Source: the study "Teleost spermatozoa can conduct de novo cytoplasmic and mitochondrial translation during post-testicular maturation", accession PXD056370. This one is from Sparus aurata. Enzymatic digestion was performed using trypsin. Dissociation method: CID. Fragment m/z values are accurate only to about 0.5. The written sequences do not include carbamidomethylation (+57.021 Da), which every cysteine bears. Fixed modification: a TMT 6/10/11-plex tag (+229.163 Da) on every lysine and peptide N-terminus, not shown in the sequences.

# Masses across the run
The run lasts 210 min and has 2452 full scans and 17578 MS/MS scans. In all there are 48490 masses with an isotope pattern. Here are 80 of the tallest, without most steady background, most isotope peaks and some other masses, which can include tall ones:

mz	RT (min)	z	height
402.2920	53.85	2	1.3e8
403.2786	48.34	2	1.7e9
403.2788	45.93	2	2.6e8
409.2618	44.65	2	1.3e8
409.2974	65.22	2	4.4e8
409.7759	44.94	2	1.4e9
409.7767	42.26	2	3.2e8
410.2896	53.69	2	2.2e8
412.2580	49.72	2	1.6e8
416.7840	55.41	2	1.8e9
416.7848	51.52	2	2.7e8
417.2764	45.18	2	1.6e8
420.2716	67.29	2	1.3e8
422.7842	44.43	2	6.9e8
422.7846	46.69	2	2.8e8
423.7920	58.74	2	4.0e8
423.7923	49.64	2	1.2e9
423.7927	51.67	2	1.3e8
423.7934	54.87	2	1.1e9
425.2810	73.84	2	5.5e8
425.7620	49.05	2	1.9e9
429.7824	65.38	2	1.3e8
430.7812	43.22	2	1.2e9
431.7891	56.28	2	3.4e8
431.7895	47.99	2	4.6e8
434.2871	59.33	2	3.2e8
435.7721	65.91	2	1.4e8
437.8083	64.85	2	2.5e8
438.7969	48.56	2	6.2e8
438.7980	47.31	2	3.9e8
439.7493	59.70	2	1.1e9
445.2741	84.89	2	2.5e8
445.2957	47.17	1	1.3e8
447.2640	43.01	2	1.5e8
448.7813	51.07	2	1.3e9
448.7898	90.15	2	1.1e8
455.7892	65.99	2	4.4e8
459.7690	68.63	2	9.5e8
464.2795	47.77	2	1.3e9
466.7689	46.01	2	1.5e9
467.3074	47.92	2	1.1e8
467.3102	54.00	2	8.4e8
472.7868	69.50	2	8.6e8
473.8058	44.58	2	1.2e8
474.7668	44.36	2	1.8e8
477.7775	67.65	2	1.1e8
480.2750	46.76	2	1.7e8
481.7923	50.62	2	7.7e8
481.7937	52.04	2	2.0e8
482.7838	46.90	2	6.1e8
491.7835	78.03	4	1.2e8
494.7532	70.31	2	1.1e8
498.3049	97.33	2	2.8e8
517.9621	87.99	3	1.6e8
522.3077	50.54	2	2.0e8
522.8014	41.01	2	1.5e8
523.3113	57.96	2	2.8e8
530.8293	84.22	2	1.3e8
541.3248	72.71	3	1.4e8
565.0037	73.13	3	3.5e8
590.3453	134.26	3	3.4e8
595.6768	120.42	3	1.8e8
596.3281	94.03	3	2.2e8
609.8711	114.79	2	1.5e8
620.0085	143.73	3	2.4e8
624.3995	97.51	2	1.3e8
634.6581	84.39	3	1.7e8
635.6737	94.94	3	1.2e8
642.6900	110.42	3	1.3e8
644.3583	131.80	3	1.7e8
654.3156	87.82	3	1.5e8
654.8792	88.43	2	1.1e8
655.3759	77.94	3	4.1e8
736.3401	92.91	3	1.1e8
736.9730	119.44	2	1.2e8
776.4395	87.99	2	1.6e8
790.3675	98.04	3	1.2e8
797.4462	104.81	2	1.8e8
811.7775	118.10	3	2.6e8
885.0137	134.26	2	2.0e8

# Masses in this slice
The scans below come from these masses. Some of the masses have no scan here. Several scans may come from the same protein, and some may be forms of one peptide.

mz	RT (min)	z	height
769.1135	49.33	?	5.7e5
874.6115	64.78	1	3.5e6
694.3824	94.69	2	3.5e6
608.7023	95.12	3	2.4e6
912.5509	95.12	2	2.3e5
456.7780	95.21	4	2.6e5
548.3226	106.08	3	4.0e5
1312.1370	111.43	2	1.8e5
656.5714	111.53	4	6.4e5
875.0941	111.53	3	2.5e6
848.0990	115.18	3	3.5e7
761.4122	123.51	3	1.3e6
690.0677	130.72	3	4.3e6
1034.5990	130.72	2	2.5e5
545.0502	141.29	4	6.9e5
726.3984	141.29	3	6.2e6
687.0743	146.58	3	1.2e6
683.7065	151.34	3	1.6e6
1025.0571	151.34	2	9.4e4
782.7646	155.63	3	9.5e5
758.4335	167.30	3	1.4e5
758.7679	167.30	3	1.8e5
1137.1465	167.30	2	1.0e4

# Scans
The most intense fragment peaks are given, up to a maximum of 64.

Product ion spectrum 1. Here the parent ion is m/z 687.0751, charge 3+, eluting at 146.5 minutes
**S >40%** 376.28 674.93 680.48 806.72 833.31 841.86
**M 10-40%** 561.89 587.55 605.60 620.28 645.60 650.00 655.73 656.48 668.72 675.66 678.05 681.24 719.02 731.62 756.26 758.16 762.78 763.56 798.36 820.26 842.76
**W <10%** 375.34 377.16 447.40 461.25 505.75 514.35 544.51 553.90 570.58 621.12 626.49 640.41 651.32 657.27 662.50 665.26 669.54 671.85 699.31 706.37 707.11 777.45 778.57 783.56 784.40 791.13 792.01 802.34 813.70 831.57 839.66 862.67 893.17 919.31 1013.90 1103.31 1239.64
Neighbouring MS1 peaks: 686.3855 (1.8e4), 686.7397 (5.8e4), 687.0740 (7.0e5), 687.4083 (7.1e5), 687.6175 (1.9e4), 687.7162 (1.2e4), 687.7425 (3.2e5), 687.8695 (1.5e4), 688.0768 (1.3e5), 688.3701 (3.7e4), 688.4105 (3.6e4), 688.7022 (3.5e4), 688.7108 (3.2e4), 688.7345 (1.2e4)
Assigned peaks: y1 +K = 376.28, y2 +A = 447.40, y4 +GT = 605.60, y5 +G = 662.50, y6^2 +S = 375.34, y7 +A = 820.26, y12^2 = 645.60, b8^2 = 514.35, b10 +LV = 1239.64, b10^2 = 620.28, b11^2 +A = 655.73, b12^2 +S = 699.31, b14^2 +GG = 756.26, b15^2 +T = 806.72, b9-H2O^2 = 561.89, b13-H2O^2 = 719.02, y1 iso1 = 377.16
Candidate: NLVDVGLSLVASGGTAK
Match confidence: 0.90
Not ruled out: none in contention
Protein: Bifunctional purine biosynthesis protein ATIC (ATIC, A0A671X2J0)

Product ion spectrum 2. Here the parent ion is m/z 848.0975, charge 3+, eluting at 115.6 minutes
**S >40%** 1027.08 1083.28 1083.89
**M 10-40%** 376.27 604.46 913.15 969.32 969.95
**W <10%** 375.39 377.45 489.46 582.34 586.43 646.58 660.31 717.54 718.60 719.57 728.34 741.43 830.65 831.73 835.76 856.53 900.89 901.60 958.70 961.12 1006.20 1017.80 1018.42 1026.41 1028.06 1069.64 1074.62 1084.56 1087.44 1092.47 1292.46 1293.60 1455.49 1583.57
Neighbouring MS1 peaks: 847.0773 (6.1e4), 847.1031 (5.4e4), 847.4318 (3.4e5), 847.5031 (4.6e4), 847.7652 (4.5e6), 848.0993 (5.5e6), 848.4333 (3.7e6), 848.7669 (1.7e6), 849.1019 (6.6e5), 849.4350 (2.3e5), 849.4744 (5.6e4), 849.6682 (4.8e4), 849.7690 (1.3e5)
Assigned peaks: y1 +K = 376.27, y4 +GGN = 604.46, b9 = 1292.46, b16^2 = 969.95, b18^2 +GG = 1027.08, b19^2 +N = 1083.89, y4-H2O = 586.43, b7-H2O = 1074.62, y1 iso1 = 377.45, b9 iso1 = 1293.60
Candidate: DTYRLTIEASDMGGQAGGNK
Match confidence: 0.55
Not ruled out: something unlisted - 0.45
Protein: Desmoglein 2 (LOC115573164, A0A671Y448), if the peptide is right

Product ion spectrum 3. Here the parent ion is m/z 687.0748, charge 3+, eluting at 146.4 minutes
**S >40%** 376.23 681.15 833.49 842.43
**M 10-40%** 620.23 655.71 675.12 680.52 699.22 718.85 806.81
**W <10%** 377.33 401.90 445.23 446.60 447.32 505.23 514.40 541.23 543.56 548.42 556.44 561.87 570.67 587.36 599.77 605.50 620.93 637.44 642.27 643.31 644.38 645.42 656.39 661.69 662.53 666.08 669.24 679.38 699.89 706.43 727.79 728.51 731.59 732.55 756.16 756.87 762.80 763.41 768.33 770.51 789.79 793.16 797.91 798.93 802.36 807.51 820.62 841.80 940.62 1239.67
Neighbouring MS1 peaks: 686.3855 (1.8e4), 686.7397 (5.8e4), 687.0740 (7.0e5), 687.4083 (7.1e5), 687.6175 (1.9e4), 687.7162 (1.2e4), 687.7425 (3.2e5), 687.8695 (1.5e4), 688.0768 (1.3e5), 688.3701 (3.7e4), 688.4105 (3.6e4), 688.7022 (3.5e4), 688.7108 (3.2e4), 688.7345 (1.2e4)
Same precursor as scan 1 and at about the same time. Shared peaks include scan 1's b11^2, b12^2, b15^2, y1, y2, y4, y5 and y7.
Assigned peaks: y1 +K = 376.23, y2 +A = 447.32, y3 +T = 548.42, y4 +G = 605.50, y5 +G = 662.53, y7 +AS = 820.62, b5 = 770.51, b10^2 = 620.23, b11^2 +A = 655.71, b12^2 +S = 699.22, b15^2 +GGT = 806.81, b16^2 +A = 842.43, y4-H2O = 587.36, y5-H2O = 644.38, y6-H2O = 731.59, b9-H2O^2 = 561.87, b13-H2O^2 = 718.85, b16-H2O^2 = 833.49, parent-H2O^3 = 681.15, y1 iso1 = 377.33, y5-H2O iso1 = 645.42, y6-H2O iso1 = 732.55
Candidate: NLVDVGLSLVASGGTAK
Match confidence: 0.99
Not ruled out: none in contention
Protein: Bifunctional purine biosynthesis protein ATIC (ATIC, A0A671X2J0)

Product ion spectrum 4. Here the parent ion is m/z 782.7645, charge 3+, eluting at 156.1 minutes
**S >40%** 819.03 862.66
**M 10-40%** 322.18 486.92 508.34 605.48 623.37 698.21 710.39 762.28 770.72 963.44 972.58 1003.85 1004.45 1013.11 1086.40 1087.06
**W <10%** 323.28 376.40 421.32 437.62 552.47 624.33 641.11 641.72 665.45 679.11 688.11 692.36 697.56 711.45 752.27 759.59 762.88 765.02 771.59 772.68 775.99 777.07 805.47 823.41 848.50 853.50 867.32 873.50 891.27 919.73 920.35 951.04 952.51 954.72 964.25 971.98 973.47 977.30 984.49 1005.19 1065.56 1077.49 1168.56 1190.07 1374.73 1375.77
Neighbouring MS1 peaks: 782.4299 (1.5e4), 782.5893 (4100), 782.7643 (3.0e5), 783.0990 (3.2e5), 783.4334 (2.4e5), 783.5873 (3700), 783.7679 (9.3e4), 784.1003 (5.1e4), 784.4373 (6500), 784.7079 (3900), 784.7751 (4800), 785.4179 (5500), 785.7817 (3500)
Assigned peaks: y2 +FR = 322.18, y3 +V = 421.32, y4 +S = 508.34, y5 +D = 623.37, y6 +S = 710.39, y7 +L = 823.41, y8 +E = 952.51, y9 +L = 1065.56, y12 +PVL = 1374.73, y12^2 = 688.11, b6 = 759.59, b8 +GG = 873.50, b9 +V = 972.58, b9^2 = 486.92, b11 +PV = 1168.56, b13^2 +LL = 698.21, b14^2 +E = 762.28, b15^2 +L = 819.03, b16^2 +S = 862.66, b18^2 +DS = 963.44, b19^2 +V = 1013.11, b20^2 +F = 1086.40, y6-H2O = 692.36, y7-H2O = 805.47, b16-H2O^2 = 853.50, b19-H2O^2 = 1003.85, y5 iso1 = 624.33, y6 iso1 = 711.45, b9 iso1 = 973.47, y12 iso1 = 1375.77
Candidate: ASGSVQGGVPVLLELSDSVFR
Match confidence: 0.99
Not ruled out: none in contention
Protein: D-3-phosphoglycerate dehydrogenase (PHGDH, A0A671YUI3)

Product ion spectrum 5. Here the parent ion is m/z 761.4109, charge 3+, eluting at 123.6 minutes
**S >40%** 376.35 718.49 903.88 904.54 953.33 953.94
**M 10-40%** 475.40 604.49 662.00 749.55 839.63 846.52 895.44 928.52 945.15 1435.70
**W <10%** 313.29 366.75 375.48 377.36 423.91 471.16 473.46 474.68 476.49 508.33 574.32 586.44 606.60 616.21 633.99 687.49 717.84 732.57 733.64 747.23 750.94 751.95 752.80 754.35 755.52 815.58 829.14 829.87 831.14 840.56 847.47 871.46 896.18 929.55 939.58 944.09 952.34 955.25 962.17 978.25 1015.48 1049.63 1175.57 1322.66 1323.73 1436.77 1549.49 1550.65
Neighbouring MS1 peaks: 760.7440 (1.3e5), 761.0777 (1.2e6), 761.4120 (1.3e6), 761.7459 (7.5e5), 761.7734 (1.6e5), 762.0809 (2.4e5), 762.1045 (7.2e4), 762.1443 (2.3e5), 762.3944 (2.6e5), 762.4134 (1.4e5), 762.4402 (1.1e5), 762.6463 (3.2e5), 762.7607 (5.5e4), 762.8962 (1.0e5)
Assigned peaks: y1 +K = 376.35, y2 +V = 475.40, y3 +E = 604.49, y4 +Q = 732.57, y4^2 = 366.75, y5 +N = 846.52, y5^2 = 423.91, y8^2 +CFI = 633.99, y14^2 = 962.17, b3 +ESQ = 574.32, b4 +L = 687.49, b5 +Q = 815.58, b6 +L = 928.52, b7 +S = 1015.48, b7^2 = 508.33, b8 +C = 1175.57, b9 +F = 1322.66, b9^2 = 662.00, b10 +I = 1435.70, b10^2 = 718.49, b12^2 +NQ = 839.63, b13^2 +E = 903.88, b14^2 +V = 953.94, y3-H2O = 586.44, b13-H2O^2 or b13-NH3^2 = 895.44, parent-H2O^3 = 755.52, y1 iso1 = 377.36, y2 iso1 = 476.49, y4 iso1 = 733.64, y5 iso1 = 847.47, b6 iso1 = 929.55, b9 iso1 = 1323.73, b10 iso1 = 1436.77
Candidate: ESQLQLSCFINQEVK with an M+1 precursor
Match confidence: 0.99
Not ruled out: none in contention
Protein: Ubiquitin carboxyl-terminal hydrolase (USP14, A0A671Y160)

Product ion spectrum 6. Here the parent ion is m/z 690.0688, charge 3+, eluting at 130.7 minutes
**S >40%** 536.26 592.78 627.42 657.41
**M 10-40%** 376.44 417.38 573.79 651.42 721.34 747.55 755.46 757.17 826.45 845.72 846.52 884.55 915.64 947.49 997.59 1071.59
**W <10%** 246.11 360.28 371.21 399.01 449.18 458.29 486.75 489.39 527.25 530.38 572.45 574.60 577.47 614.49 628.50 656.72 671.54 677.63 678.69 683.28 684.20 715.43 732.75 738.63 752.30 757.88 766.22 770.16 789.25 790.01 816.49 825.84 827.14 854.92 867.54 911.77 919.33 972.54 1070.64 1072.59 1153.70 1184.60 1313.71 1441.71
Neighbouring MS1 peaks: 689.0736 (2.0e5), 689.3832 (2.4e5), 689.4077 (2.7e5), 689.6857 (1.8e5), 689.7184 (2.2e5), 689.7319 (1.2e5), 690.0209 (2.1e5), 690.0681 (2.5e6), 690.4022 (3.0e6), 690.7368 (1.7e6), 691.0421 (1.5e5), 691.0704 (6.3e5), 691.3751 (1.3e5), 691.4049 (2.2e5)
Assigned peaks: y2 +AR = 246.11, y4 +GN = 417.38, y5 +L = 530.38, y6 +P = 627.42, y7 +Q = 755.46, y8 +E = 884.55, y9 +L = 997.59, y11 +GV = 1153.70, y11^2 = 577.47, y13^2 +TV = 677.63, b4 = 614.49, b5 +T = 715.43, b6 +T = 816.49, b7 +V = 915.64, b8 +G = 972.54, b9 +V = 1071.59, b9^2 = 536.26, b10^2 +L = 592.78, b11 +E = 1313.71, b11^2 = 657.41, b12^2 +Q = 721.34, b13^2 +P = 770.16, b14^2 +L = 826.45, b15^2 +G = 854.92, b17^2 +NA = 947.49, y6 iso1 = 628.50, b9 iso1 = 1072.59
Candidate: SAILTTVGVLEQPLGNAR
Match confidence: 0.99
Not ruled out: none in contention
Protein: Protein phosphatase 6, regulatory subunit 2a (PPP6R2, A0A671Y9Z8)

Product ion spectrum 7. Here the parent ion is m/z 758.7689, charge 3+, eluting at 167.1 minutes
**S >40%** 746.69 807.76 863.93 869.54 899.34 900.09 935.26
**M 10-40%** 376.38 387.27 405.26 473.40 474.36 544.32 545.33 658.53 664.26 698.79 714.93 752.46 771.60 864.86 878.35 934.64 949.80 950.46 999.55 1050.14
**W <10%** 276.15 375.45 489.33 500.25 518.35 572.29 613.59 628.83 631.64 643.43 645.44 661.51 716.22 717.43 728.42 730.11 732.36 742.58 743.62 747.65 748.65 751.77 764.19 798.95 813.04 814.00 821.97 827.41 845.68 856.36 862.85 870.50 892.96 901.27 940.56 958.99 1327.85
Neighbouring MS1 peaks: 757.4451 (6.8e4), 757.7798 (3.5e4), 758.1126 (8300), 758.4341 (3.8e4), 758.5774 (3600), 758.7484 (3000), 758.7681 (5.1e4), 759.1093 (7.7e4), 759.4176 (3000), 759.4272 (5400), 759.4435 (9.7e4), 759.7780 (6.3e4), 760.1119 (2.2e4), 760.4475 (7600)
Assigned peaks: y2 +TR = 276.15, y3 +E = 405.26, y4 +L = 518.35, y6 +TL = 732.36, y7 +L = 845.68, b11^2 = 658.53, b12^2 +L = 714.93, b13^2 +L = 771.60, b14^2 +T = 821.97, b16^2 +LL = 935.26, b17^2 +E = 999.55, b18^2 +T = 1050.14, y3-H2O = 387.27, y8-H2O = 940.56, b14-H2O^2 = 813.04, b15-H2O^2 = 869.54, a3 = 489.33, parent-H2O^3 = 752.46
Candidate: SEASIVNGTQVLLTLLETR with an M+1 precursor
Match confidence: 0.99
Not ruled out: none in contention
Protein: Protein phosphatase 6, regulatory subunit 2a (PPP6R2, A0A671Y9Z8)

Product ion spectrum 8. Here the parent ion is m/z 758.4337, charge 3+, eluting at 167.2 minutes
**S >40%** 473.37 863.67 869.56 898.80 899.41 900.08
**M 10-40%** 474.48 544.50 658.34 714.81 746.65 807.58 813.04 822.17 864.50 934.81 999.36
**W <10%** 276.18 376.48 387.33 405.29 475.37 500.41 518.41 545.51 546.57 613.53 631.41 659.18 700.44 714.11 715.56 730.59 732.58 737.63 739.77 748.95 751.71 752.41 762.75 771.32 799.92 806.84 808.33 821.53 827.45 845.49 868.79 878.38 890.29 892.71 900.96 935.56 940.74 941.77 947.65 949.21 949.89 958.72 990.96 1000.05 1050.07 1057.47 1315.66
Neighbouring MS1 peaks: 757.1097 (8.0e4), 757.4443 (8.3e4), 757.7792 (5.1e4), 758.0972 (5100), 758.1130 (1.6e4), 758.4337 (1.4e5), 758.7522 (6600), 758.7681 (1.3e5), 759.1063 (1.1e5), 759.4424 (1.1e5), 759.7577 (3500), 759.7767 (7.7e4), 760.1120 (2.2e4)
Assigned peaks: y2 +TR = 276.18, y3 +E = 405.29, y4 +L = 518.41, y5 +L = 631.41, y6 +T = 732.58, b9^2 = 544.50, b11 +QV = 1315.66, b11^2 = 658.34, b12^2 +L = 714.81, b14^2 +LT = 822.17, b16^2 +LL = 934.81, b17^2 +E = 999.36, b18^2 +T = 1050.07, y3-H2O = 387.33, y4-H2O = 500.41, y7-H2O = 827.45, b14-H2O^2 = 813.04, b15-H2O^2 = 869.56
Candidate: SEASIVNGTQVLLTLLETR
Match confidence: 0.90
Not ruled out: none in contention
Protein: Protein phosphatase 6, regulatory subunit 2a (PPP6R2, A0A671Y9Z8)

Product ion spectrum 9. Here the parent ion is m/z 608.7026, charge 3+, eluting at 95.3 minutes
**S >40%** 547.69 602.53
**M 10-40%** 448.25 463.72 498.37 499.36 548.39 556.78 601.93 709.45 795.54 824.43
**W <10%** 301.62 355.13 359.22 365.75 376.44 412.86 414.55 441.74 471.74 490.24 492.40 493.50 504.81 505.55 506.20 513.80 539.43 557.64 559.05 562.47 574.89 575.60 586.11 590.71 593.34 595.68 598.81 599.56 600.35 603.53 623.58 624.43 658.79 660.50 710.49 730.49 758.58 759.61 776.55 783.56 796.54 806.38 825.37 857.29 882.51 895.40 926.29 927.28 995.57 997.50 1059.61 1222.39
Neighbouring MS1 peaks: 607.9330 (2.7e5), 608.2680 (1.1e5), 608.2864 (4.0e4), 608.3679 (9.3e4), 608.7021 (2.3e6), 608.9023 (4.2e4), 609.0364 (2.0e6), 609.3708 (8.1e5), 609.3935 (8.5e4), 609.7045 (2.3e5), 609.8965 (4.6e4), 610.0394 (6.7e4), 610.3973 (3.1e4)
Assigned peaks: y1 +K = 376.44, y2 +E = 505.55, y3 +P = 602.53, y4 +Q = 730.49, b6 = 783.56, b7 +V = 882.51, b7^2 = 441.74, b8 +I = 995.57, b8^2 = 498.37, b9^2 +V = 547.69, b11^2 +QP = 660.50, y6-NH3^2 = 463.72, y3 iso1 = 603.53
Candidate: ASPGQIVIVQPEK
Match confidence: 0.99
Not ruled out: none in contention
Protein: Protein disulfide-isomerase A4 (PDIA4, A0A671WKI0)

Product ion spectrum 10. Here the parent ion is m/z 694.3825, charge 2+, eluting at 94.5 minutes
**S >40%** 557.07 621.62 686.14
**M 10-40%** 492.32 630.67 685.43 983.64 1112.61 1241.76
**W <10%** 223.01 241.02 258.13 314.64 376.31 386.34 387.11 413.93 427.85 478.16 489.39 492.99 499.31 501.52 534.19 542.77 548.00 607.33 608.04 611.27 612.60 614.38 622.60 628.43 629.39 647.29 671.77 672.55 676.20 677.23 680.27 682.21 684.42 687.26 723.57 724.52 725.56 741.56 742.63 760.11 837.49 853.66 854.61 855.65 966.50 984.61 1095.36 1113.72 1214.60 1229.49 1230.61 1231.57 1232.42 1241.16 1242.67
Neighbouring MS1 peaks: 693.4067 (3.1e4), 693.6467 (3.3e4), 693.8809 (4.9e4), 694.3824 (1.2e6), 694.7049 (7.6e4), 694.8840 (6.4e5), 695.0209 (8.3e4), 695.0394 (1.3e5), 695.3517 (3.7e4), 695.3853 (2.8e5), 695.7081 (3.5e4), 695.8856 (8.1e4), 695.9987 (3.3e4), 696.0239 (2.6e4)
Assigned peaks: y5 = 647.29, b1 +R = 386.34, b3 +LE = 628.43, b4 +I = 741.56, b5 +L = 854.61, b5^2 = 427.85, b6 +E = 983.64, b6^2 = 492.32, b7 +E = 1112.61, b7^2 = 557.07, b8 +E = 1241.76, b8^2 = 621.62, y2-H2O = 258.13, b4-NH3 = 724.52, b5-NH3 = 837.49, parent-H2O^2 = 685.43, b4 iso1 = 742.63, b5 iso1 = 855.65, b7 iso1 = 1113.72, b8 iso1 = 1242.67
Candidate: RLEILEEEQ
Match confidence: 0.99
Not ruled out: none in contention
Protein: Ubiquitin carboxyl-terminal hydrolase (USP14, A0A671Y160)

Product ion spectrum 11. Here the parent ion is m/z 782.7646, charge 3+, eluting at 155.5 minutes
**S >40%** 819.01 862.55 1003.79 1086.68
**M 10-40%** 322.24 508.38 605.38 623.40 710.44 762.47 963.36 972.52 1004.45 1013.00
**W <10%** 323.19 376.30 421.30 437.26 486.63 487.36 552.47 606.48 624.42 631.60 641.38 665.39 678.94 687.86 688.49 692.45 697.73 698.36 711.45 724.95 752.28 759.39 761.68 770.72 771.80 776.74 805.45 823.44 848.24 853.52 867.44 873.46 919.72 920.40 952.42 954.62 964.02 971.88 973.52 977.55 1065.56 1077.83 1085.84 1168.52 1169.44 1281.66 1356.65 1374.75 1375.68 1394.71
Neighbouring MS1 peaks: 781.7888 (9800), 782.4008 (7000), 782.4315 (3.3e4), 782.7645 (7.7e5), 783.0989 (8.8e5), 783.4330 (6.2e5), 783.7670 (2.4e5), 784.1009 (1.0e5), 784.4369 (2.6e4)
The same precursor as scan 4. Recurring here: scan 4's y4, y5, y6, y7, y8, y9, y12 and y12^2.
Assigned peaks: y2 +FR = 322.24, y3 +V = 421.30, y4 +S = 508.38, y5 +D = 623.40, y6 +S = 710.44, y7 +L = 823.44, y8 +E = 952.42, y9 +L = 1065.56, y12 +PVL = 1374.75, y12^2 = 687.86, b6 = 759.39, b8 +GG = 873.46, b9 +V = 972.52, b12 +PVL = 1281.66, b12^2 = 641.38, b13^2 +L = 697.73, b14^2 +E = 762.47, b15^2 +L = 819.01, b16^2 +S = 862.55, b18^2 +DS = 963.36, b19^2 +V = 1013.00, b20^2 +F = 1086.68, y5-H2O = 605.38, y6-H2O = 692.45, y12-H2O^2 = 678.94, b16-H2O^2 = 853.52, y5-H2O iso1 = 606.48, y5 iso1 = 624.42, y6 iso1 = 711.45, b9 iso1 = 973.52, y12 iso1 = 1375.68
Candidate: ASGSVQGGVPVLLELSDSVFR
Match confidence: 0.99
Not ruled out: none in contention
Protein: D-3-phosphoglycerate dehydrogenase (PHGDH, A0A671YUI3)

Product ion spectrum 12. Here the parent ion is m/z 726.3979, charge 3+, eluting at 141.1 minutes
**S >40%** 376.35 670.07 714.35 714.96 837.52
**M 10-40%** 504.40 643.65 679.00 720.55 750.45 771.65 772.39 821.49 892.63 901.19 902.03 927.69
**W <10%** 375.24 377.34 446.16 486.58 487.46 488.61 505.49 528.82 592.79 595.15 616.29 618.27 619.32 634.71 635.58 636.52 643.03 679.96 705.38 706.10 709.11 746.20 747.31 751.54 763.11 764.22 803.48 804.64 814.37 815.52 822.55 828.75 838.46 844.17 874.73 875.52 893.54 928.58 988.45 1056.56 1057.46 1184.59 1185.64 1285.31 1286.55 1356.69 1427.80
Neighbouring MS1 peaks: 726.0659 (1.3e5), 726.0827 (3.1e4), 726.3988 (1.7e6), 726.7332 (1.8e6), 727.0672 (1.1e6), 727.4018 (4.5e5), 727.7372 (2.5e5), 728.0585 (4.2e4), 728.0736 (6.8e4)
Assigned peaks: y1 +K = 376.35, y2 +Q = 504.40, y4 +DM = 750.45, y5 +A = 821.49, y6 +A = 892.63, b6 = 814.37, b7 +L = 927.69, b8 +E = 1056.56, b8^2 = 528.82, b9 +Q = 1184.59, b10^2 +T = 643.65, b11 +A = 1356.69, b11^2 = 679.00, b12 +A = 1427.80, b12^2 = 714.35, b13^2 +D = 772.39, b14^2 +M = 837.52, y5-H2O = 803.48, y6-NH3 = 875.52, b10-H2O^2 = 634.71, b11-H2O^2 = 670.07, parent-H2O^3 = 720.55, y1 iso1 = 377.34, y2 iso1 = 505.49, y4 iso1 = 751.54, b6 iso1 = 815.52, y5 iso1 = 822.55, y6 iso1 = 893.54, b7 iso1 = 928.58, b8 iso1 = 1057.46, b9 iso1 = 1185.64
Candidate: ALAESLLEQTAADMQK
Match confidence: 0.99
Not ruled out: none in contention
Protein: Tektin (tekt1, A0A671Y4Y0)

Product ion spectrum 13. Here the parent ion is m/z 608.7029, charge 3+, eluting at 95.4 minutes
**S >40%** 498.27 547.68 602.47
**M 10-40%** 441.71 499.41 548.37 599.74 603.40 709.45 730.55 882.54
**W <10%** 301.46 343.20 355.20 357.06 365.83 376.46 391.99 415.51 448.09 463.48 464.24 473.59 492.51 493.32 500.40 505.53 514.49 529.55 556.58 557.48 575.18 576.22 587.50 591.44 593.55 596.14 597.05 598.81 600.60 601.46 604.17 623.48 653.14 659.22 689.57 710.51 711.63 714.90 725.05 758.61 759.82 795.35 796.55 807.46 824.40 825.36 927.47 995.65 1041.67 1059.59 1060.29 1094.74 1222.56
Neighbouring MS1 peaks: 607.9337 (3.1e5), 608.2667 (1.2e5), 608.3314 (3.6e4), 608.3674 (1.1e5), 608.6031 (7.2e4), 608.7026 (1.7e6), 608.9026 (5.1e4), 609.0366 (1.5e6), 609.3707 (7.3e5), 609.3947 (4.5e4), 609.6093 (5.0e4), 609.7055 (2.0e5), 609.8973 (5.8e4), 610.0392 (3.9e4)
Same precursor as scan 9 and at about the same time. Recurring here: scan 9's b7^2, b8, b8^2, b9^2, y1, y2, y3 and y4.
Assigned peaks: y1 +K = 376.46, y2 +E = 505.53, y3 +P = 602.47, y4 +Q = 730.55, y7 +VIV = 1041.67, b7 = 882.54, b7^2 = 441.71, b8 +I = 995.65, b8^2 = 498.27, b9 +V = 1094.74, b9^2 = 547.68, b12^2 +QPE = 725.05, y3 iso1 = 603.40
Candidate: ASPGQIVIVQPEK
Match confidence: 0.99
Not ruled out: none in contention
Protein: Protein disulfide-isomerase A4 (PDIA4, A0A671WKI0)

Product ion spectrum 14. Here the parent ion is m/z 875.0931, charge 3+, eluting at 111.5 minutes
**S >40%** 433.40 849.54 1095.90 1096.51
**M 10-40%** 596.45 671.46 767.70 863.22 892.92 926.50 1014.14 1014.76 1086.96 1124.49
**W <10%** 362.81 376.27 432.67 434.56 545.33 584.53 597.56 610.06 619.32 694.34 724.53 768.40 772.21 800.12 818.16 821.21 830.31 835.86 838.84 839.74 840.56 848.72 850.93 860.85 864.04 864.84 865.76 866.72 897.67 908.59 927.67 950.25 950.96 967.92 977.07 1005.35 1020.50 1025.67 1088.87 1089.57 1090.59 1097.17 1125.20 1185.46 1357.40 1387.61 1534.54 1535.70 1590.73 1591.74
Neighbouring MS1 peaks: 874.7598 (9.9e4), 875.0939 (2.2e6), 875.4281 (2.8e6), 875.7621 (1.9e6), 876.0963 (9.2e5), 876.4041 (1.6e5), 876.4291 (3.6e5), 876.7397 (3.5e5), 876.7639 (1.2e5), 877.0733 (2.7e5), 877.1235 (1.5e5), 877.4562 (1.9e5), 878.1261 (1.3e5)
Assigned peaks: y1 +K = 376.27, y2 +G = 433.40, y3 +Y = 596.45, y4 +Q = 724.53, y4^2 = 362.81, y6 +SD = 926.50, y7 +Y = 1089.57, y7^2 = 545.33, y11^2 = 800.12, y14^2 +PEQ = 977.07, y15^2 +S = 1020.50, b3 +LQL = 584.53, b4 +S = 671.46, b6 +PE = 897.67, b7 +Q = 1025.67, b10 +CSD = 1387.61, b10^2 = 694.34, b11^2 +F = 767.70, b12^2 +Y = 849.54, b13^2 +S = 892.92, b15^2 +DQ = 1014.76, b16^2 +Y = 1095.90, b17^2 +G = 1124.49, y6-H2O = 908.59, b16-H2O^2 = 1086.96, y2 iso1 = 434.56, y3 iso1 = 597.56, y6 iso1 = 927.67, y7 iso1 = 1090.59
Candidate: LQLSPEQCSDFYSDQYGK
Match confidence: 0.99
Not ruled out: none in contention
Protein: Nucleoside diphosphate kinase B (NME5, A0A671VIB8)

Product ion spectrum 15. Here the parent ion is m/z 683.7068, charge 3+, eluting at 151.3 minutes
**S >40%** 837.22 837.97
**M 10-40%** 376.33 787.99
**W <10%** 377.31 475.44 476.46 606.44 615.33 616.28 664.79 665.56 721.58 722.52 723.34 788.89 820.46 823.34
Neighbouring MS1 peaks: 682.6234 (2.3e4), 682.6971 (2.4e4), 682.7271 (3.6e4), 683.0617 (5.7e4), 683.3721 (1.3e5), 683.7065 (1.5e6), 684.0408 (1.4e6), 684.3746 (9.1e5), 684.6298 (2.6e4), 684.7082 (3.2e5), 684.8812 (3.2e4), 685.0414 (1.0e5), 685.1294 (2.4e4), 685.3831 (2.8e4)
Assigned peaks: y1 +K = 376.33, y2 +V = 475.44, y3 +M = 606.44, b9^2 = 615.33, b10^2 +V = 664.79, b11^2 +D = 722.52, b12^2 +M = 787.99, b13^2 +V = 837.22, y1 iso1 = 377.31, y2 iso1 = 476.46
Candidate: CGEDIALQIVDMVK
Match confidence: 0.90
Not ruled out: none in contention
Protein: D-3-phosphoglycerate dehydrogenase (PHGDH, A0A671YUI3)

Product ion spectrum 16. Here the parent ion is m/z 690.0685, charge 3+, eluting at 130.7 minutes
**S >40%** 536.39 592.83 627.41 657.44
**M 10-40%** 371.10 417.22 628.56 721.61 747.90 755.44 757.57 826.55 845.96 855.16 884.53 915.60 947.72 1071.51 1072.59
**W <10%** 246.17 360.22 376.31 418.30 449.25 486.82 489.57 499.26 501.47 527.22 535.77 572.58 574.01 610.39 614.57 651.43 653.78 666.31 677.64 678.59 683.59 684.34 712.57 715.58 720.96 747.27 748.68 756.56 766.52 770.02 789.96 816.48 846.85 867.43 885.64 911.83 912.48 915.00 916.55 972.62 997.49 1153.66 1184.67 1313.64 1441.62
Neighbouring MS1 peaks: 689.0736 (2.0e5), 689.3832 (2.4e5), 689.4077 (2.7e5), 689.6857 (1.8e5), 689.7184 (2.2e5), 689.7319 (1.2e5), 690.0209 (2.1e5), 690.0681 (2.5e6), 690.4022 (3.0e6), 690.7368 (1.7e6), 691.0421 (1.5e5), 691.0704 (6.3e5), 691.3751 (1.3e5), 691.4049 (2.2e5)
Same precursor as scan 6 and at about the same time. Recurring here: scan 6's y2, y4, y6, y7, y8, y9, y11 and y13^2.
Assigned peaks: y2 +AR = 246.17, y3 +N = 360.22, y4 +G = 417.22, y6 +PL = 627.41, y7 +Q = 755.44, y8 +E = 884.53, y9 +L = 997.49, y9^2 = 499.26, y11 +GV = 1153.66, y13^2 +TV = 677.64, b3 +SAI = 501.47, b4 +L = 614.57, b5 +T = 715.58, b6 +T = 816.48, b7 +V = 915.60, b8 +G = 972.62, b8^2 = 486.82, b9 +V = 1071.51, b9^2 = 536.39, b10 +L = 1184.67, b10^2 = 592.83, b11^2 +E = 657.44, b12^2 +Q = 721.61, b13^2 +P = 770.02, b14^2 +L = 826.55, b15^2 +G = 855.16, b17^2 +NA = 947.72, y6-NH3 = 610.39, b12-H2O^2 = 712.57, b15-H2O^2 = 845.96, y4 iso1 = 418.30, y6 iso1 = 628.56, y7 iso1 = 756.56, y8 iso1 = 885.64, b7 iso1 = 916.55, b9 iso1 = 1072.59
Candidate: SAILTTVGVLEQPLGNAR
Match confidence: 0.99
Not ruled out: none in contention
Protein: Protein phosphatase 6, regulatory subunit 2a (PPP6R2, A0A671Y9Z8)

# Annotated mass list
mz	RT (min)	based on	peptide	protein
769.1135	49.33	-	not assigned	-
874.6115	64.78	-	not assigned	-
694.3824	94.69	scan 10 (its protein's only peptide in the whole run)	RLEILEEEQ	USP14 (rests on one peptide)
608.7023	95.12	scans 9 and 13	ASPGQIVIVQPEK	PDIA4
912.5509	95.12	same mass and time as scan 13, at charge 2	ASPGQIVIVQPEK	PDIA4
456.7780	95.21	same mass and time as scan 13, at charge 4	ASPGQIVIVQPEK	PDIA4
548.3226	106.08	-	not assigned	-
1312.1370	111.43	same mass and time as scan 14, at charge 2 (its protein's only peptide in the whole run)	LQLSPEQCSDFYSDQYGK	NME5 (rests on one peptide)
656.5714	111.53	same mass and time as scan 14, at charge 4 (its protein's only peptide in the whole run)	LQLSPEQCSDFYSDQYGK	NME5 (rests on one peptide)
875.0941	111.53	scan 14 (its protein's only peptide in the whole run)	LQLSPEQCSDFYSDQYGK	NME5 (rests on one peptide)
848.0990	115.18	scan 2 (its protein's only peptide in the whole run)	DTYRLTIEASDMGGQAGGNK (uncertain)	Desmoglein 2 (A0A671Y448), if the peptide is right (rests on one peptide)
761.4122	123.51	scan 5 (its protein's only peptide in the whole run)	ESQLQLSCFINQEVK with an M+1 precursor	USP14 (rests on one peptide)
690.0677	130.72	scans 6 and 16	SAILTTVGVLEQPLGNAR	PPP6R2
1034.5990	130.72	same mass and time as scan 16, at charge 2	SAILTTVGVLEQPLGNAR	PPP6R2
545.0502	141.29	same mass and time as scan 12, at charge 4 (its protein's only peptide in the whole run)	ALAESLLEQTAADMQK	tekt1 (rests on one peptide)
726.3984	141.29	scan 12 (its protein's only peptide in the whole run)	ALAESLLEQTAADMQK	tekt1 (rests on one peptide)
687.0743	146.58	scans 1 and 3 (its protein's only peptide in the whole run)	NLVDVGLSLVASGGTAK	ATIC (rests on one peptide)
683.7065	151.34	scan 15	CGEDIALQIVDMVK	PHGDH
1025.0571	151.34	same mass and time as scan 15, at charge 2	CGEDIALQIVDMVK	PHGDH
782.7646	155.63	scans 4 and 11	ASGSVQGGVPVLLELSDSVFR	PHGDH
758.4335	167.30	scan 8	SEASIVNGTQVLLTLLETR	PPP6R2
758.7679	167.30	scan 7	SEASIVNGTQVLLTLLETR with an M+1 precursor	PPP6R2
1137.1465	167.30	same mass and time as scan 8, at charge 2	SEASIVNGTQVLLTLLETR	PPP6R2

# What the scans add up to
- Scans 4, 11 and 15: 2 peptides of D-3-phosphoglycerate dehydrogenase (PHGDH, A0A671YUI3). These scans cover residues 295-308 and 432-452 of its 528 residues.
- Scans 5 and 10: 2 peptides of Ubiquitin carboxyl-terminal hydrolase (USP14, A0A671Y160). These scans cover residues 269-283 and 483-491 of its 491 residues.
- Scans 6, 7, 8 and 16: 2 peptides of Protein phosphatase 6, regulatory subunit 2a (PPP6R2, A0A671Y9Z8). These scans cover residues 261-279 and 326-343 of its 893 residues.